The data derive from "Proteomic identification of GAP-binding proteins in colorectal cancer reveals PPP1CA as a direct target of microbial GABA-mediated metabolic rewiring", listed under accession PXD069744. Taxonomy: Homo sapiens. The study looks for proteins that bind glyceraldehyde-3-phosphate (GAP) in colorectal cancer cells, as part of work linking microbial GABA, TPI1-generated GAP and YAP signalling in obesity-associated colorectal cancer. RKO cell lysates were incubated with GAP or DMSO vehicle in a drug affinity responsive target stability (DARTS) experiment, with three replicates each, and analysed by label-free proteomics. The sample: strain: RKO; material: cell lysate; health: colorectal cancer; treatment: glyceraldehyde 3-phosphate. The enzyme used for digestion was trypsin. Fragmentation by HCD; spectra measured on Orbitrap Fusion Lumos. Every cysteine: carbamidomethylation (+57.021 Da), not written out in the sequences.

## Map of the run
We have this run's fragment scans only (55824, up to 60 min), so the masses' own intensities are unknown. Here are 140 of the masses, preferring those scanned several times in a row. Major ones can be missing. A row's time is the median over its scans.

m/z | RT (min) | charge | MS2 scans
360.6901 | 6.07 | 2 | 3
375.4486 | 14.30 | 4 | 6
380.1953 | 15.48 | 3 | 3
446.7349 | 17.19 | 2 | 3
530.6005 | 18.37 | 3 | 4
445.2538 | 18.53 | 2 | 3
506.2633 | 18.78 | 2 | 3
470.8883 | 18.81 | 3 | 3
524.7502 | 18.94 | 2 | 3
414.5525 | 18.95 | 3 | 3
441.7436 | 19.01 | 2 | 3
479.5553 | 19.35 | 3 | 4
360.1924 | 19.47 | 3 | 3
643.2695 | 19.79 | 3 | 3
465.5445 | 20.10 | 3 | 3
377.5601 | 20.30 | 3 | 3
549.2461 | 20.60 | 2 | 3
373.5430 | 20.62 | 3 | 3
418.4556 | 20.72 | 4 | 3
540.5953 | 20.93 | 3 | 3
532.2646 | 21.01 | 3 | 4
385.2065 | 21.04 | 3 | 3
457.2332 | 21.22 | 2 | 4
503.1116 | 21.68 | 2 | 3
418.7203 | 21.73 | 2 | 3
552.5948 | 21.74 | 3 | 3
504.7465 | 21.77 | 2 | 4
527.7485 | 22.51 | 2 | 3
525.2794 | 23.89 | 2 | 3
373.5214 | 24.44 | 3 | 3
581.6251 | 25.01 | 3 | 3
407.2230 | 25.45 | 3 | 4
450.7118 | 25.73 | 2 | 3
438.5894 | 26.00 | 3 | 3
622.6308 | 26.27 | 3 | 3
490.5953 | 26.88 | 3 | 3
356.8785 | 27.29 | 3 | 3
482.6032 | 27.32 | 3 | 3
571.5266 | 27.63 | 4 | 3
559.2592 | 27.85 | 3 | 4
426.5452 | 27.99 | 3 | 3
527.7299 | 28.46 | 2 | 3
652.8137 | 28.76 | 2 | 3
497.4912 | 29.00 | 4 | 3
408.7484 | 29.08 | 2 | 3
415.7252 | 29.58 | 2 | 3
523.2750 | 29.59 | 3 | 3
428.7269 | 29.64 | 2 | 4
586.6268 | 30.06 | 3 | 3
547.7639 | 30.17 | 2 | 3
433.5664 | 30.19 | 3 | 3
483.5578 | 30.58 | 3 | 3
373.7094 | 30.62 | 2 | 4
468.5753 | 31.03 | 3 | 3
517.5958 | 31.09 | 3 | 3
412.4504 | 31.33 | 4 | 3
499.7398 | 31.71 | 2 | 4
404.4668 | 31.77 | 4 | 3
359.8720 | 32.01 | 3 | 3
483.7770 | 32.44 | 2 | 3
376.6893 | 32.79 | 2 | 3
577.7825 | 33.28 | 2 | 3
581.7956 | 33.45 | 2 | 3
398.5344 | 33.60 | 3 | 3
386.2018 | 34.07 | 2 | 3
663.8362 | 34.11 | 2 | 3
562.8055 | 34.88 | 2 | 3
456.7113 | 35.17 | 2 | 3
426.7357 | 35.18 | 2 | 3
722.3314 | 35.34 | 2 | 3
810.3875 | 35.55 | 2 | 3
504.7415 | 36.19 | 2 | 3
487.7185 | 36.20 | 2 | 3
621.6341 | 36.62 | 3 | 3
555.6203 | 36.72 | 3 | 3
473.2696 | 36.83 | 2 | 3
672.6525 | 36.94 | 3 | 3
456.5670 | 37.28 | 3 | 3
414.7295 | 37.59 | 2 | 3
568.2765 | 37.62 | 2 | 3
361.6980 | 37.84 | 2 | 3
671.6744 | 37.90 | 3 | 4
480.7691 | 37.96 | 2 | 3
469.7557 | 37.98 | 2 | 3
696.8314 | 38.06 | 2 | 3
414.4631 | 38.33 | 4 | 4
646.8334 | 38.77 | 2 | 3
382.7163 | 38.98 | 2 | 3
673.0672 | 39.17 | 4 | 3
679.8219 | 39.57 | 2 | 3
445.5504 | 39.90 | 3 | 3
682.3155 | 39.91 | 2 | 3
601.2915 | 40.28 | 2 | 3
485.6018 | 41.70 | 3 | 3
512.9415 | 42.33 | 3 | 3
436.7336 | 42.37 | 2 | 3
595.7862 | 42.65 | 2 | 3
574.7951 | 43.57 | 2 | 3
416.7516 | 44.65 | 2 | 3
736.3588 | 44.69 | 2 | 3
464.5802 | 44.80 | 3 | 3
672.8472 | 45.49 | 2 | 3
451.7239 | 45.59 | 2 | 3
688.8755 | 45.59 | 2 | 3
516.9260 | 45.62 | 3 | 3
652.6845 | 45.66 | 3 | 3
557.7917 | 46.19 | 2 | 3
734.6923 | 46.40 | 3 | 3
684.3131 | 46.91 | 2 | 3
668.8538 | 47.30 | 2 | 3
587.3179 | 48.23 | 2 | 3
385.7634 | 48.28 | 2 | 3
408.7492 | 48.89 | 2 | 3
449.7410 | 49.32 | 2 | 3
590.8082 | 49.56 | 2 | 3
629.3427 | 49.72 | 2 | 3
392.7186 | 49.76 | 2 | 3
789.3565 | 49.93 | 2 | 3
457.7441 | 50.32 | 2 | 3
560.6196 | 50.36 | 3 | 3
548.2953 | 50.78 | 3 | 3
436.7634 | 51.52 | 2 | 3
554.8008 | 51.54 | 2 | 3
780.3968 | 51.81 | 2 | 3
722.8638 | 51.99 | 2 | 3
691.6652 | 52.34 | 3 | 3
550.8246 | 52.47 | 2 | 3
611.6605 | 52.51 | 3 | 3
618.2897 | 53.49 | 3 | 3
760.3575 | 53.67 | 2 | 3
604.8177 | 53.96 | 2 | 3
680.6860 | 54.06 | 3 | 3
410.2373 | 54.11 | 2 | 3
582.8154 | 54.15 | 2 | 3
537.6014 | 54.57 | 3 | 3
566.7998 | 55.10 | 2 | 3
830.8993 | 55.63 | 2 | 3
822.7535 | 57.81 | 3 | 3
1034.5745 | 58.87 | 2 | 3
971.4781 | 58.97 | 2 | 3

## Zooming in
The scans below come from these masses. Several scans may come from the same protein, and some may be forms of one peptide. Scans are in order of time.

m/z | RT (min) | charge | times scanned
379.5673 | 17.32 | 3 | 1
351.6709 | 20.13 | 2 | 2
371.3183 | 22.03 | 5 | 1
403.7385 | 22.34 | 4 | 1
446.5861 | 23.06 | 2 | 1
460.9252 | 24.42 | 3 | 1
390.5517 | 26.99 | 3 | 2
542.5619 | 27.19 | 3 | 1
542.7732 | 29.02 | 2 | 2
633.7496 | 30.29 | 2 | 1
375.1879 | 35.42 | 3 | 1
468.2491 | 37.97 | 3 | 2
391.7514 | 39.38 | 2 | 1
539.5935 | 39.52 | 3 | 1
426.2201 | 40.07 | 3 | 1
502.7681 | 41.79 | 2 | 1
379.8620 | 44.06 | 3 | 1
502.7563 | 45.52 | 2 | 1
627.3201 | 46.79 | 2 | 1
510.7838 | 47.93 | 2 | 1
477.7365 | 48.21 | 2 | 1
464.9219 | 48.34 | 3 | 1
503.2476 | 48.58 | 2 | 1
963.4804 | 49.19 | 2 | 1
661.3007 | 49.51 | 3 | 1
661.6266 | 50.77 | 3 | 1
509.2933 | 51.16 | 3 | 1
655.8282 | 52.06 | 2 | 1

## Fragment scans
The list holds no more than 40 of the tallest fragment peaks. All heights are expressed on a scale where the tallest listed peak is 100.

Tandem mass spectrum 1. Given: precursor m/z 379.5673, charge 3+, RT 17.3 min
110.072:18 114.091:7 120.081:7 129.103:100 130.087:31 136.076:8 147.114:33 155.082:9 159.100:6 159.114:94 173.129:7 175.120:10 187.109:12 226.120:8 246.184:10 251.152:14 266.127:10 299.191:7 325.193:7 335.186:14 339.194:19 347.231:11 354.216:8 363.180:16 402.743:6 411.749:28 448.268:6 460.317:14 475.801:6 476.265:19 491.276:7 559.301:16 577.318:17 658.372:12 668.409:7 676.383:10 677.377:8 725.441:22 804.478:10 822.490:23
Ions assigned: 147.114 = y1, 246.184 = y2, 347.231 = y3, 460.317 = y4, 299.191 = y5^2, 668.409 = y6, 725.441 = y7, 822.490 = y8, 411.749 = y8^2, 475.801 = y9^2, 187.109 = b2, 677.377 = b7, 339.194 = b7^2, 129.103 = y1-H2O, 130.087 = y1-NH3, 354.216 = y7-H2O^2, 804.478 = y8-H2O, 402.743 = y8-H2O^2, 159.114 = a2, 155.082 = internal PG, 226.120 = internal PGA, 251.152 = internal HL, 266.127 = internal GAH, 363.180 = internal PGAH, 476.265 = internal PGAHL, 577.318 = internal PGAHLT, 110.072 = Imm-H
Candidates:
1. SVKPGAHLTVK | confident, 99%
From: Heterogeneous nuclear ribonucleoprotein A3 (HNRNPA3, P51991)

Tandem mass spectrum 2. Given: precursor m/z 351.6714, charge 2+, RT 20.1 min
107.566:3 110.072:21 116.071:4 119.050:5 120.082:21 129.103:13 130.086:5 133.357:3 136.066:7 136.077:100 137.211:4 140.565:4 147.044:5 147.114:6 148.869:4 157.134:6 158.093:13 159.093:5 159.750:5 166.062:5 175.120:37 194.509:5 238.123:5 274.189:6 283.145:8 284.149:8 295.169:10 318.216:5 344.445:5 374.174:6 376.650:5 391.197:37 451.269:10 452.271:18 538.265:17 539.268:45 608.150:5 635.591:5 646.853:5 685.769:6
Ions assigned: none made
Candidates: not identified

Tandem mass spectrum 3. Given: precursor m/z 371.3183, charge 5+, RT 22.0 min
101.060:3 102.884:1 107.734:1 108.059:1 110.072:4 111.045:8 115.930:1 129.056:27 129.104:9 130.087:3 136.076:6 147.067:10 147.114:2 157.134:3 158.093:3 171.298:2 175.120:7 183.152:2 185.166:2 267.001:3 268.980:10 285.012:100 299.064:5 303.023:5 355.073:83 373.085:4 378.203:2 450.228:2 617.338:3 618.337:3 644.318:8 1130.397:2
Ions assigned: none made
Candidates: unknown

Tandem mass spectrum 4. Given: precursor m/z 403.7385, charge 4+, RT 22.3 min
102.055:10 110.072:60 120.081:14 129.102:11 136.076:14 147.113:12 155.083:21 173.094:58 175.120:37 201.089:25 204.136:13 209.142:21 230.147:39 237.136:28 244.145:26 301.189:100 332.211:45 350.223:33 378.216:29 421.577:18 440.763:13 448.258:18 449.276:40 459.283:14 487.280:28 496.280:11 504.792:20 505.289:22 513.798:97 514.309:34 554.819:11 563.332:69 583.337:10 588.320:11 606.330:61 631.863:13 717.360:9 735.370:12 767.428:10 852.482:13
Ions assigned: 175.120 = y1, 514.309 = y4, 449.276 = y7^2, 513.798 = y8^2, 563.332 = y9^2, 631.863 = y10^2, 421.577 = y10^3, 237.136 = b2, 350.223 = b3, 487.280 = b4, 244.145 = b4^2, 767.428 = y6-NH3, 440.763 = y7-NH3^2, 505.289 = y8-NH3^2, 554.819 = y9-NH3^2, 332.211 = b3-H2O, 209.142 = a2, 459.283 = a4, 110.072 = Imm-H
Candidates:
1. HVLHVQ[+0.9840]LNRPNKR | confident, 98%
From: Delta(3,5)-Delta(2,4)-dienoyl-CoA isomerase, mitochondrial (ECH1, Q13011)

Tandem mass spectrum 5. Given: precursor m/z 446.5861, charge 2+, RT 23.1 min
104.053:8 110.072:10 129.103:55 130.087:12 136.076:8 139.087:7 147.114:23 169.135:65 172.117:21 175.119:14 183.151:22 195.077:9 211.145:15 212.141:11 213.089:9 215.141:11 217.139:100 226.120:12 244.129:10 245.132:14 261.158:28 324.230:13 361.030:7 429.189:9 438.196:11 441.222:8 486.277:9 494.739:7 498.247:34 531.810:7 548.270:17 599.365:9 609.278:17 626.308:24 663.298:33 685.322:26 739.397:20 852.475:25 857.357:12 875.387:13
Ions assigned: none made
Candidates: unidentified

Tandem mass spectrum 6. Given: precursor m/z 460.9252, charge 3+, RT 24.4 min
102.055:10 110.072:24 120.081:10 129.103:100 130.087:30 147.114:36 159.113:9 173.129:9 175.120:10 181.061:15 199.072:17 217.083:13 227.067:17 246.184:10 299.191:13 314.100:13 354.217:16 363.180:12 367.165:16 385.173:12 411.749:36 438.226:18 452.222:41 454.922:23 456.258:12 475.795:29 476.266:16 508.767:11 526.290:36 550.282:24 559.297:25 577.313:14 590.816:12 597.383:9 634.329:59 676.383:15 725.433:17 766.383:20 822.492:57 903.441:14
Compared with scan 1, this peptide measures about 244.07 Da heavier. The peaks in common include scan 1's y1, y2, y5^2, y7, y8, y8^2 and y9^2.
Ions assigned: 147.114 = y1, 246.184 = y2, 597.383 = y5, 299.191 = y5^2, 725.433 = y7, 822.492 = y8, 411.749 = y8^2, 475.795 = y9^2, 129.103 = y1-H2O, 130.087 = y1-NH3, 354.217 = y7-H2O^2, 227.067 = b2-H2O, 314.100 = b3-H2O, 766.383 = b8-H2O, 903.441 = b9-H2O, 452.222 = b9-H2O^2, 508.767 = b10-H2O^2, 559.297 = b11-H2O^2, 102.055 = a1, 217.083 = a2, 454.922 = precursor-H2O^3, 363.180 = internal PGAH, 476.266 = internal PGAHL, 577.313 = internal PGAHLT, 110.072 = Imm-H
Candidates:
1. EDSVKPGAHLTVK | confident, 99%
From: Heterogeneous nuclear ribonucleoprotein A3 (HNRNPA3, P51991)

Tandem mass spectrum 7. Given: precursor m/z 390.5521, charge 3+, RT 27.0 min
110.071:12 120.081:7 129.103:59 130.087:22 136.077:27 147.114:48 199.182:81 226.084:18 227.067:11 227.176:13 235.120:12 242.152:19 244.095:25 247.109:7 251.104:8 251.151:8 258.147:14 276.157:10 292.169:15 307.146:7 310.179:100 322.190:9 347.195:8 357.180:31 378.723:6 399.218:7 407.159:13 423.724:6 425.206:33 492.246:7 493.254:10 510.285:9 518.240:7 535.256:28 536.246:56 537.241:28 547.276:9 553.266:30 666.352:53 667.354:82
Ions assigned: 147.114 = y1, 276.157 = y2, 347.195 = y3, 547.276 = y5, 399.218 = y7^2, 510.285 = b4, 129.103 = y1-H2O, 130.087 = y1-NH3, 258.147 = y2-H2O, 493.254 = b4-NH3, 110.071 = Imm-H, 120.081 = Imm-F
Candidates:
1. KFPHLAEAQ[+0.9840]K | fairly confident, 90%
From: Large ribosomal subunit protein uL29m (MRPL47, Q9HD33)

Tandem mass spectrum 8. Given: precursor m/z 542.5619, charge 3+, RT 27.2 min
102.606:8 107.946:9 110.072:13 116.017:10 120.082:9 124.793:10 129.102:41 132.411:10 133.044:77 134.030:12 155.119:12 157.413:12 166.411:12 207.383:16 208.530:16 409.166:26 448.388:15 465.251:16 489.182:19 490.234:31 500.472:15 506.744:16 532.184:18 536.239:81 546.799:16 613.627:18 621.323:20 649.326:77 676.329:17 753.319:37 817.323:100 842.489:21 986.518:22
Ions assigned: 532.184 = y4, 817.323 = y7, 409.166 = y7^2, 489.182 = y8^2, 536.239 = b4, 649.326 = b5, 753.319 = y7-CH4SO, 110.072 = Imm-H, 133.044 = Imm-C(cam)
Candidates:
1. KYEDICPSTHNM[+15.9949]D | fairly confident, 85%
From: Eukaryotic translation initiation factor 5A-1 (EIF5A, P63241) (or a close relative)

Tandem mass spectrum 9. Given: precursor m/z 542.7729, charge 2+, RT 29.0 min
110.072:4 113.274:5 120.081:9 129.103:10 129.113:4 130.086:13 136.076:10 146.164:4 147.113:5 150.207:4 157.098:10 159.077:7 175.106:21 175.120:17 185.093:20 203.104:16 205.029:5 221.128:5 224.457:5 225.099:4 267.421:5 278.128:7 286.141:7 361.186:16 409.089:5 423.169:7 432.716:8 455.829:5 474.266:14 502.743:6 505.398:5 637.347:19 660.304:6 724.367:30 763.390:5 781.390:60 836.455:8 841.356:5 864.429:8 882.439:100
Ions assigned: 175.120 = y1, 361.186 = y3, 474.266 = y4, 724.367 = y6, 781.390 = y7, 882.439 = y8, 203.104 = b2, 864.429 = y8-H2O, 432.716 = y8-H2O^2, 185.093 = b2-H2O, 286.141 = b3-H2O, 159.077 = internal TG, 129.113 = Imm-R, 136.076 = Imm-Y
Candidates:
1. TTTGSYIAN[+0.9840]R | confident, 98%
From: Proteasome subunit beta type-6 (PSMB6, P28072)

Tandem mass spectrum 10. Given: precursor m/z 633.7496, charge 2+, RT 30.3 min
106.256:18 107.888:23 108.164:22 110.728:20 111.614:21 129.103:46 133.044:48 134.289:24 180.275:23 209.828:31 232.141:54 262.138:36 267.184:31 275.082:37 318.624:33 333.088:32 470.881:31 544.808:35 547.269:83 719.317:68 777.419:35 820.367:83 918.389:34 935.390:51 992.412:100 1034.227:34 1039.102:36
Ions assigned: 232.141 = y2, 547.269 = y4, 719.317 = y6, 820.367 = y7, 935.390 = y8, 992.412 = y9, 275.082 = b3, 333.088 = internal CGD, 133.044 = Imm-C(cam)
Candidates:
1. GGCGDTGDWEGR | confident, 99%
From: NEDD8-activating enzyme E1 catalytic subunit (UBA3, Q8TBC4)

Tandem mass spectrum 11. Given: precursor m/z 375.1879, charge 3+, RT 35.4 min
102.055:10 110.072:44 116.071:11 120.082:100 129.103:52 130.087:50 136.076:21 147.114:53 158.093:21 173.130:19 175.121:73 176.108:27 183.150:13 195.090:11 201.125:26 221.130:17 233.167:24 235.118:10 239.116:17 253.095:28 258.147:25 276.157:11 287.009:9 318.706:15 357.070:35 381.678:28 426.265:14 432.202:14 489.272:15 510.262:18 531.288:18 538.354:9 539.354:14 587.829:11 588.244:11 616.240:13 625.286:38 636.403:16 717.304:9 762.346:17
Ions assigned: 147.114 = y1, 276.157 = y2, 510.262 = y4, 625.286 = y5, 762.346 = y6, 381.678 = y6^2, 432.202 = y7^2, 129.103 = y1-H2O, 130.087 = y1-NH3, 258.147 = y2-H2O, 233.167 = a2, 239.116 = internal TH, 253.095 = internal HD, 102.055 = Imm-E, 110.072 = Imm-H, 120.082 = Imm-F
Candidates:
1. IFTHDSFEK | confident, 99%
From: tRNA (guanine(37)-N(1))-methyltransferase (TRMT5, Q32P41)

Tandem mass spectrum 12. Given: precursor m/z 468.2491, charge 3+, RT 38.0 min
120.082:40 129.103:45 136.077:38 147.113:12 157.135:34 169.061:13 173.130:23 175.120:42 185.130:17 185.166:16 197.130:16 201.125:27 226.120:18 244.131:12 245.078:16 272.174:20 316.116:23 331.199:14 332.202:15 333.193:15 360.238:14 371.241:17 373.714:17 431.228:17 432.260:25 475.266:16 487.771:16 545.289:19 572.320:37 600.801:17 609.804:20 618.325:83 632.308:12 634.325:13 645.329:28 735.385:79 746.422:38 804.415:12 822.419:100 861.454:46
Ions assigned: 175.120 = y1, 333.193 = y3, 432.260 = y4, 618.325 = y6, 746.422 = y7, 373.714 = y7^2, 861.454 = y8, 431.228 = y8^2, 487.771 = y9^2, 545.289 = y10^2, 609.804 = y11^2, 645.329 = y12^2, 185.130 = b2, 600.801 = y11-H2O^2, 157.135 = a2, 244.131 = internal DK, 245.078 = internal ED, 316.116 = internal AED
Candidates:
1. LAEDIDKGEVSAR | confident, 99%
From: Elongation factor 2 (EEF2, P13639)

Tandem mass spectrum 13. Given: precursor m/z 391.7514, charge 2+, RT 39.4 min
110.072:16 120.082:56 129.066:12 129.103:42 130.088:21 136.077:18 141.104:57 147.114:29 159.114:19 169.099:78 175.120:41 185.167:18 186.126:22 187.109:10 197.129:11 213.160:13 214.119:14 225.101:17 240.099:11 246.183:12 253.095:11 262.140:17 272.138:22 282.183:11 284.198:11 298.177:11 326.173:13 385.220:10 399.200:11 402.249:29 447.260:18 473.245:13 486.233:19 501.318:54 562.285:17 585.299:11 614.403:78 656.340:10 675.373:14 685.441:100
Ions assigned: 175.120 = y1, 402.249 = y3, 501.318 = y4, 614.403 = y5, 685.441 = y6, 169.099 = b2, 282.183 = b3, 272.138 = y2-NH3, 385.220 = y3-NH3, 141.104 = a2, 185.167 = internal IV-CO, 213.160 = internal IV, 284.198 = internal AIV
Candidates:
1. PAIVINR | confident, 99%
From: Phosphopantothenate--cysteine ligase (PPCS, Q9HAB8)

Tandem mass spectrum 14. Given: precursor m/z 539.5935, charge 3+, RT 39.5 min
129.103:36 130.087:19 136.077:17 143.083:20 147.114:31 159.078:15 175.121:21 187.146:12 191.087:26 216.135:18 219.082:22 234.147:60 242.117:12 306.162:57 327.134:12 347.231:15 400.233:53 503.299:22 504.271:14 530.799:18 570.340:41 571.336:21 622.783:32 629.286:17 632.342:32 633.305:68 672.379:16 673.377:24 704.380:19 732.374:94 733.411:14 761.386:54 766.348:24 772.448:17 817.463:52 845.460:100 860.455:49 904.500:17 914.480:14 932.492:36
Ions assigned: 175.121 = y1, 306.162 = y2, 629.286 = y5, 766.348 = y6, 622.783 = y10^2, 159.078 = b2, 242.117 = b3-H2O
Candidates:
1. TGTITTFEHAHN[+0.9840]MR | fairly confident, 85%
From: Elongation factor 2 (EEF2, P13639)

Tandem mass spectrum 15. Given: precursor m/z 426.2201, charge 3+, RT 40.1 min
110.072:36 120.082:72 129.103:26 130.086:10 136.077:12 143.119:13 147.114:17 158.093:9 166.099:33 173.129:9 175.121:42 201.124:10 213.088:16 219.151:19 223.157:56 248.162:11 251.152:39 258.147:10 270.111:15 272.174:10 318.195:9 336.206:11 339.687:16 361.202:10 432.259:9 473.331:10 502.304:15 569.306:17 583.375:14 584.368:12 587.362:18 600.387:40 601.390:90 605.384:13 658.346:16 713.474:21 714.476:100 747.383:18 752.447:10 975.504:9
Ions assigned: 147.114 = y1, 587.362 = y6, 747.383 = y7, 975.504 = y9, 129.103 = y1-H2O, 130.086 = y1-NH3, 120.082 = Imm-F
Candidates:
1. FGPDICGPGTKK | leaning, 80%
From: Calreticulin (CALR, P27797), if the peptide is right

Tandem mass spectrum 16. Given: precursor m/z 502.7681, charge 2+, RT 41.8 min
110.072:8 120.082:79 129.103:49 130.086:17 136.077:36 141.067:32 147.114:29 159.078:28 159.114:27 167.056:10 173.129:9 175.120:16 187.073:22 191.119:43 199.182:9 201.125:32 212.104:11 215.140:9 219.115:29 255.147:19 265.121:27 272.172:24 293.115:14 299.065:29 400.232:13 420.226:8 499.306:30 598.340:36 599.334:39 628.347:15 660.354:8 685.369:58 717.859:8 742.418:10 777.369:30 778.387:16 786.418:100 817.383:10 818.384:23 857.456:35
Ions assigned: 175.120 = y1, 272.172 = y2, 499.306 = y4, 628.347 = y5, 685.369 = y6, 786.418 = y7, 857.456 = y8, 219.115 = b2, 255.147 = y2-NH3, 420.226 = y8-H2O^2, 191.119 = a2, 141.067 = internal TG-H2O, 159.078 = internal TG, 187.073 = internal GE, 120.082 = Imm-F
Candidates:
1. FATGENLPR | confident, 99%
From: Apoptosis inhibitor 5 (API5, Q9BZZ5)

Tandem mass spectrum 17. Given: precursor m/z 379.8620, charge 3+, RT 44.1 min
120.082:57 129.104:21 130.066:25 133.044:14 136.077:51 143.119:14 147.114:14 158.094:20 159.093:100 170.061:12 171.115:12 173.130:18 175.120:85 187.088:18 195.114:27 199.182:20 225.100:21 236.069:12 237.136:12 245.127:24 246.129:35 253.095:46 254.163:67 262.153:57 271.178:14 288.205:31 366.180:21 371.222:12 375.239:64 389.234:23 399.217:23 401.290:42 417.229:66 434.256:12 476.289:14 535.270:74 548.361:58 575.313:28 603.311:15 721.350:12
Ions assigned: 175.120 = y1, 262.153 = y2, 375.239 = y3, 535.270 = y4, 721.350 = y5, 254.163 = b2, 417.229 = b3, 603.311 = b4, 158.094 = y1-NH3, 245.127 = y2-NH3, 237.136 = b2-NH3, 399.217 = b3-H2O, 389.234 = a3, 575.313 = a4, 133.044 = Imm-C(cam), 136.077 = Imm-Y, 159.093 = Imm-W
Candidates:
1. RPYWCISR | confident, 99%
From: Isoleucine--tRNA ligase, mitochondrial (IARS2, Q9NSE4)

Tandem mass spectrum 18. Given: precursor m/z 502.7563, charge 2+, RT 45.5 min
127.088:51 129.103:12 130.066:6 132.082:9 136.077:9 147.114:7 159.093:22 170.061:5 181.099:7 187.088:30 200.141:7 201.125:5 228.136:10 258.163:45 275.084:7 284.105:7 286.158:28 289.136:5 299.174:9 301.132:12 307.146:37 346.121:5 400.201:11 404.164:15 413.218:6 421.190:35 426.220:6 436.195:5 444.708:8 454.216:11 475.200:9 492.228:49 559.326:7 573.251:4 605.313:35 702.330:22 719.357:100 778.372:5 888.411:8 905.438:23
Ions assigned: 147.114 = y1, 307.146 = y2, 421.190 = y3, 492.228 = y4, 605.313 = y5, 719.357 = y6, 905.438 = y7, 286.158 = b2, 400.201 = b3, 129.103 = y1-H2O, 289.136 = y2-H2O, 404.164 = y3-NH3, 475.200 = y4-NH3, 702.330 = y6-NH3, 888.411 = y7-NH3, 444.708 = y7-NH3^2, 258.163 = a2, 200.141 = internal NL-CO, 228.136 = internal NL, 275.084 = internal NC, 299.174 = internal NLA, 301.132 = internal WN, 346.121 = internal ANC, 413.218 = internal NLAN, 159.093 = Imm-W
Candidates:
1. VWNLANCK | confident, 99%
From: Small ribosomal subunit protein RACK1 (RACK1, P63244)

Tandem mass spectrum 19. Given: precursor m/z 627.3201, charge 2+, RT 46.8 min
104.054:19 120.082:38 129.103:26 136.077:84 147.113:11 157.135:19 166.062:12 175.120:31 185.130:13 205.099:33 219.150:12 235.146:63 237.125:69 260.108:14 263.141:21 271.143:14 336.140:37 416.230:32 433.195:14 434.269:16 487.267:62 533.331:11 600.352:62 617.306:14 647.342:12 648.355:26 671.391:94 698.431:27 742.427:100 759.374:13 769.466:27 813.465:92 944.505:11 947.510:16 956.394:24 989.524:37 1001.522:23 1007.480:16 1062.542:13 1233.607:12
Ions assigned: 175.120 = y1, 647.342 = y5, 260.108 = b2, 104.054 = Imm-M, 120.082 = Imm-F
Candidates:
1. QMFLSTELQ[+0.9840]R | doubtful, 20%
2. RTQVYEGLCK | doubtful, 5%
From: Transcription elongation factor, mitochondrial (TEFM, Q96QE5), if the peptide is right

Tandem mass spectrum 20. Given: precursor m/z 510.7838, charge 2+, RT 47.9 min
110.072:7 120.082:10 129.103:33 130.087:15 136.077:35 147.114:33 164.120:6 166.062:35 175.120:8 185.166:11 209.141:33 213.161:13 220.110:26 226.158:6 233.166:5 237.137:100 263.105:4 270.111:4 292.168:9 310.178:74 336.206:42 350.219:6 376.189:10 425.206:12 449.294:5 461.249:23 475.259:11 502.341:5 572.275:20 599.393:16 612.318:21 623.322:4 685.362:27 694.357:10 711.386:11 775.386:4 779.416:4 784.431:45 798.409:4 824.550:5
Ions assigned: 147.114 = y1, 310.178 = y2, 425.206 = y3, 572.275 = y4, 685.362 = y5, 784.431 = y6, 461.249 = y7^2, 237.137 = b2, 336.206 = b3, 449.294 = b4, 711.386 = b6, 129.103 = y1-H2O, 130.087 = y1-NH3, 292.168 = y2-H2O, 694.357 = b6-NH3, 209.141 = a2, 185.166 = internal VI-CO, 213.161 = internal VI, 263.105 = internal FN[+0.9840], 350.219 = internal HVI, 376.189 = internal IFN[+0.9840], 475.259 = internal VIFN[+0.9840], 110.072 = Imm-H, 120.082 = Imm-F, 136.077 = Imm-Y
Candidates:
1. VHVIFN[+0.9840]YK | confident, 99%
From: Calreticulin (CALR, P27797)

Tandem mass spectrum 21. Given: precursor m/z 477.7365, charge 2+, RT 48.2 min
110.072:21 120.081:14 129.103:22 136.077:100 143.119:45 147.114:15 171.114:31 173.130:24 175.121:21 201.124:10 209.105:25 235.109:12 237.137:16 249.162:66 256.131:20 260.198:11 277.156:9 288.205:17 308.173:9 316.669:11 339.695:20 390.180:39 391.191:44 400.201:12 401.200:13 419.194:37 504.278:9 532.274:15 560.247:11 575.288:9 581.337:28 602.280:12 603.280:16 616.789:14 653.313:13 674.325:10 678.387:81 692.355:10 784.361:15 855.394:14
Ions assigned: 147.114 = y1, 260.198 = y2, 653.313 = y5, 784.361 = y6, 855.394 = y7, 171.114 = b2, 129.103 = y1-H2O, 419.194 = y7-H2O^2, 143.119 = a2, 136.077 = Imm-Y
Candidates:
1. VAMDDYLK | confident, 99%
From: Leucine-rich repeat serine/threonine-protein kinase 2 (LRRK2, Q5S007)

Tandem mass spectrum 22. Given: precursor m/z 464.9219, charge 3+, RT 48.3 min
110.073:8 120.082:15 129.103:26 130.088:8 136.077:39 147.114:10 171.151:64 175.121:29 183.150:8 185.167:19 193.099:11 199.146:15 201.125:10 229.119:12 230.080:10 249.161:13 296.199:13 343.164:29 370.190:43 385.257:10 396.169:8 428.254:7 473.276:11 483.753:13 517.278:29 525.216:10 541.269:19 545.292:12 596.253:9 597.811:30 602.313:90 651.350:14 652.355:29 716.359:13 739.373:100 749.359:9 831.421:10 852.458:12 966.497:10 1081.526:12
Ions assigned: 175.121 = y1, 385.257 = y3, 545.292 = y4, 602.313 = y5, 739.373 = y6, 370.190 = y6^2, 852.458 = y7, 966.497 = y8, 483.753 = y8^2, 1081.526 = y9, 541.269 = y9^2, 597.811 = y10^2, 199.146 = b2, 171.151 = a2, 201.125 = internal LD-CO, 229.119 = internal LD, 230.080 = internal DN, 343.164 = internal LDN, 110.073 = Imm-H
Candidates:
1. VVLDNIHGCPLR | confident, 99%
From: FAST kinase domain-containing protein 2, mitochondrial (FASTKD2, Q9NYY8)

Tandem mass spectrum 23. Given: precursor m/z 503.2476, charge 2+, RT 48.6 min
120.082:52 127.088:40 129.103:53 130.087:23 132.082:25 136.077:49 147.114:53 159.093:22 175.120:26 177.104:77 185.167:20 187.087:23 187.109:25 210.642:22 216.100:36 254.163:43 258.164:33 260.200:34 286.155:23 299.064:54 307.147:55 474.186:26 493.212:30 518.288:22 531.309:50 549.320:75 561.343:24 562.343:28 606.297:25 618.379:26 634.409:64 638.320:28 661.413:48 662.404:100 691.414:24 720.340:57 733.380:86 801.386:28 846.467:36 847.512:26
Against scan 18, the neutral mass is about 0.98 Da heavier. The peaks in common include that scan's b2, y1 and y2. Shifted by that mass: that scan's y4 to 493.212, y5 to 606.297, y6 to 720.340.
Ions assigned: 147.114 = y1, 307.147 = y2, 493.212 = y4, 606.297 = y5, 720.340 = y6, 286.155 = b2, 129.103 = y1-H2O, 130.087 = y1-NH3, 258.164 = a2, 159.093 = Imm-W
Candidates:
1. VWNLAN[+0.9840]CK | confident, 98%
From: Small ribosomal subunit protein RACK1 (RACK1, P63244)

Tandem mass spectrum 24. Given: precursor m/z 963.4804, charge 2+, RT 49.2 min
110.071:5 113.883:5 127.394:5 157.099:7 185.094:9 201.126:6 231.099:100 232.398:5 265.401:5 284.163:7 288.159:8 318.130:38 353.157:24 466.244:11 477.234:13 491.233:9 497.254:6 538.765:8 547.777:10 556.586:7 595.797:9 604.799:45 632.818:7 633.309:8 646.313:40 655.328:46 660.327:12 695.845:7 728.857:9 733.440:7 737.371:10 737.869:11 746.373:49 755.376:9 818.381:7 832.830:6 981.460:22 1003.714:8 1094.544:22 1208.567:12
Ions assigned: 231.099 = y2, 318.130 = y3, 353.157 = b3, 466.244 = b4, 660.327 = b6, 981.460 = b9, 491.233 = b9^2, 1094.544 = b10, 547.777 = b10^2, 604.799 = b11^2, 655.328 = b12^2, 755.376 = b14^2, 538.765 = b10-H2O^2, 595.797 = b11-H2O^2, 646.313 = b12-H2O^2, 695.845 = b13-H2O^2, 746.373 = b14-H2O^2, 157.099 = internal SP-CO, 185.094 = internal SP, 201.126 = internal TV, 284.163 = internal VSP, 288.159 = internal TVS, 110.071 = Imm-H
Candidates:
1. TNHIGHTGYLNTVTVSPD | confident, 99%
From: Small ribosomal subunit protein RACK1 (RACK1, P63244)

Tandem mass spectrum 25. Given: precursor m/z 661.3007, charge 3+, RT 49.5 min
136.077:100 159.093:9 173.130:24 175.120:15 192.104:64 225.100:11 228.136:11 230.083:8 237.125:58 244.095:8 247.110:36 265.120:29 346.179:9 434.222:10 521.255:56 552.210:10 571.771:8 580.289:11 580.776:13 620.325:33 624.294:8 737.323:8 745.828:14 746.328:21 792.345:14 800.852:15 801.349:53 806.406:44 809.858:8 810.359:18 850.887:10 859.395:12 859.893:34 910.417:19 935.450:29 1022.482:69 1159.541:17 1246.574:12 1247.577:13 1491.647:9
Ions assigned: 175.120 = y1, 434.222 = y3, 521.255 = y4, 620.325 = y5, 806.406 = y6, 935.450 = y7, 1022.482 = y8, 1159.541 = y9, 1246.574 = y10, 745.828 = y12^2, 809.858 = y13^2, 859.395 = y14^2, 265.120 = b2, 800.852 = y13-H2O^2, 801.349 = y13-NH3^2, 247.110 = b2-H2O, 346.179 = b3-H2O, 237.125 = a2, 225.100 = internal SH, 228.136 = internal VQ, 244.095 = internal QD, 136.077 = Imm-Y, 159.093 = Imm-W, 746.328 = y12^2 M+1, 1247.577 = y10 M+1
Candidates:
1. YTVQDESHSEWVSCVR | confident, 99%
From: Small ribosomal subunit protein RACK1 (RACK1, P63244)

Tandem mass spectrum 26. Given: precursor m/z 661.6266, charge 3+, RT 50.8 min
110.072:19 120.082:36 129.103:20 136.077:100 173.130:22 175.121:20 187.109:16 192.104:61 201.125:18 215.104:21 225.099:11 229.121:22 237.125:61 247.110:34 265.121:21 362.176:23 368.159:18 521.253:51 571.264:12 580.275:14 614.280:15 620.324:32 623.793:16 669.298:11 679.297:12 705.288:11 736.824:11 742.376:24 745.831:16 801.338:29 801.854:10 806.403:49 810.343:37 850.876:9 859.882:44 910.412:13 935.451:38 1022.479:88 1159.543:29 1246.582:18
Against scan 25, the neutral mass is about 0.98 Da heavier. The peaks in common include scan 25's y4, y5, y6, y7, y8, y9, y10 and y12^2. Shifted by that mass, divided by the ion's charge: that scan's y13^2 to 810.343, y14^2 to 859.882.
Ions assigned: 175.121 = y1, 521.253 = y4, 620.324 = y5, 806.403 = y6, 935.451 = y7, 1022.479 = y8, 1159.543 = y9, 580.275 = y9^2, 1246.582 = y10, 623.793 = y10^2, 745.831 = y12^2, 810.343 = y13^2, 859.882 = y14^2, 910.412 = y15^2, 265.121 = b2, 571.264 = y9-H2O^2, 679.297 = y11-H2O^2, 736.824 = y12-H2O^2, 801.338 = y13-H2O^2, 850.876 = y14-H2O^2, 247.110 = b2-H2O, 237.125 = a2, 173.130 = internal TV-CO, 187.109 = internal VS, 201.125 = internal TV, 225.099 = internal SH, 229.121 = internal VQ[+0.9840], 110.072 = Imm-H, 136.077 = Imm-Y
Candidates:
1. YTVQ[+0.9840]DESHSEWVSCVR | confident, 99%
From: Small ribosomal subunit protein RACK1 (RACK1, P63244)

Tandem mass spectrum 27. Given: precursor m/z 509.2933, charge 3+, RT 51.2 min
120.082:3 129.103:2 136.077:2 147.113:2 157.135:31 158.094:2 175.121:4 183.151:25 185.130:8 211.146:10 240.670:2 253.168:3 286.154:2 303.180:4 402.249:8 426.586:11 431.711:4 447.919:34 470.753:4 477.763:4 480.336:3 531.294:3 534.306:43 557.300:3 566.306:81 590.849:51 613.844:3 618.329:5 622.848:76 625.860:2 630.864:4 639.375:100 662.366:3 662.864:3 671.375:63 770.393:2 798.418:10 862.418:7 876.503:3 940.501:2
Ions assigned: none made
Candidates: none found

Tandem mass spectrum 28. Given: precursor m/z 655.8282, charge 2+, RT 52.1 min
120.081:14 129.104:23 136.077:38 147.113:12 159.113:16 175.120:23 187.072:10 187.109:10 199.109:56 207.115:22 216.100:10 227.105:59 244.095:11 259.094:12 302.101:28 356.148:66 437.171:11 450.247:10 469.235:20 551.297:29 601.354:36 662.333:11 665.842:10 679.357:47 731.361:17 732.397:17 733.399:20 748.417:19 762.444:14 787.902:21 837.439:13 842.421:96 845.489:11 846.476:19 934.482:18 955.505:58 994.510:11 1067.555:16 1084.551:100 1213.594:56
Ions assigned: 175.120 = y1, 450.247 = y3, 551.297 = y4, 679.357 = y5, 842.421 = y6, 955.505 = y7, 1084.551 = y8, 1213.594 = y9, 227.105 = b2, 356.148 = b3, 469.235 = b4, 662.333 = y5-NH3, 199.109 = a2, 259.094 = internal EE, 120.081 = Imm-F, 136.077 = Imm-Y
Candidates:
1. PEELYQTFQR | confident, 99%
From: Elongation factor 2 (EEF2, P13639)

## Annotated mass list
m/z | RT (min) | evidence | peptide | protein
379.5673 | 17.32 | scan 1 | SVKPGAHLTVK | HNRNPA3
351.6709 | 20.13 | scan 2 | not assigned | -
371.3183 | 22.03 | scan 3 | not assigned | -
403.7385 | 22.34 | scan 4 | HVLHVQ[+0.9840]LNRPNKR | ECH1
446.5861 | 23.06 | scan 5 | not assigned | -
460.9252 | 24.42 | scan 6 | EDSVKPGAHLTVK | HNRNPA3
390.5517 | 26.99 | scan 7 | KFPHLAEAQ[+0.9840]K | MRPL47
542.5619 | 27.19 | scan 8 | KYEDICPSTHNM[+15.9949]D | EIF5A (or a close relative)
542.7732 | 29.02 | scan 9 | TTTGSYIAN[+0.9840]R | PSMB6
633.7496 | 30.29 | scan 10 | GGCGDTGDWEGR | UBA3
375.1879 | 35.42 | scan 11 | IFTHDSFEK | TRMT5
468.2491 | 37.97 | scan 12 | LAEDIDKGEVSAR | EEF2
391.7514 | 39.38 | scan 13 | PAIVINR | PPCS
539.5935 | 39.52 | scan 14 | TGTITTFEHAHN[+0.9840]MR | EEF2
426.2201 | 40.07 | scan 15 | FGPDICGPGTKK (uncertain) | CALR, if the peptide is right
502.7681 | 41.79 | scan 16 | FATGENLPR | API5
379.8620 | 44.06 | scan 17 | RPYWCISR | IARS2
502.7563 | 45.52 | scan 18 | VWNLANCK | RACK1
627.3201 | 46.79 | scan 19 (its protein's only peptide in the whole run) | QMFLSTELQ[+0.9840]R (only a guess) | TEFM, if the peptide is right (rests on one peptide)
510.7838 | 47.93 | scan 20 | VHVIFN[+0.9840]YK | CALR
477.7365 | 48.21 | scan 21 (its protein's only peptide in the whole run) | VAMDDYLK | LRRK2 (rests on one peptide)
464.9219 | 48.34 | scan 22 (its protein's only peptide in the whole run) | VVLDNIHGCPLR | FASTKD2 (rests on one peptide)
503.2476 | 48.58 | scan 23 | VWNLAN[+0.9840]CK | RACK1
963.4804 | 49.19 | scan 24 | TNHIGHTGYLNTVTVSPD | RACK1
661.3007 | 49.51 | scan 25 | YTVQDESHSEWVSCVR | RACK1
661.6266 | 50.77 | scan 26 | YTVQ[+0.9840]DESHSEWVSCVR | RACK1
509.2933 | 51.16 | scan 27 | not assigned | -
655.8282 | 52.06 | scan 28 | PEELYQTFQR | EEF2

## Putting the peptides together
- Scans 1 and 6: 2 peptides of Heterogeneous nuclear ribonucleoprotein A3 (HNRNPA3, P51991). These scans cover residues 114-126 of its 378 residues.
- Scans 12, 14 and 28: 3 peptides of Elongation factor 2 (EEF2, P13639). These scans cover residues 171-180, 482-495 and 613-625 of its 858 residues.
- Scans 18, 23, 24, 25 and 26: 3 peptides of Small ribosomal subunit protein RACK1 (RACK1, P63244). These scans cover residues 140-155, 176-183 and 186-203 of its 317 residues.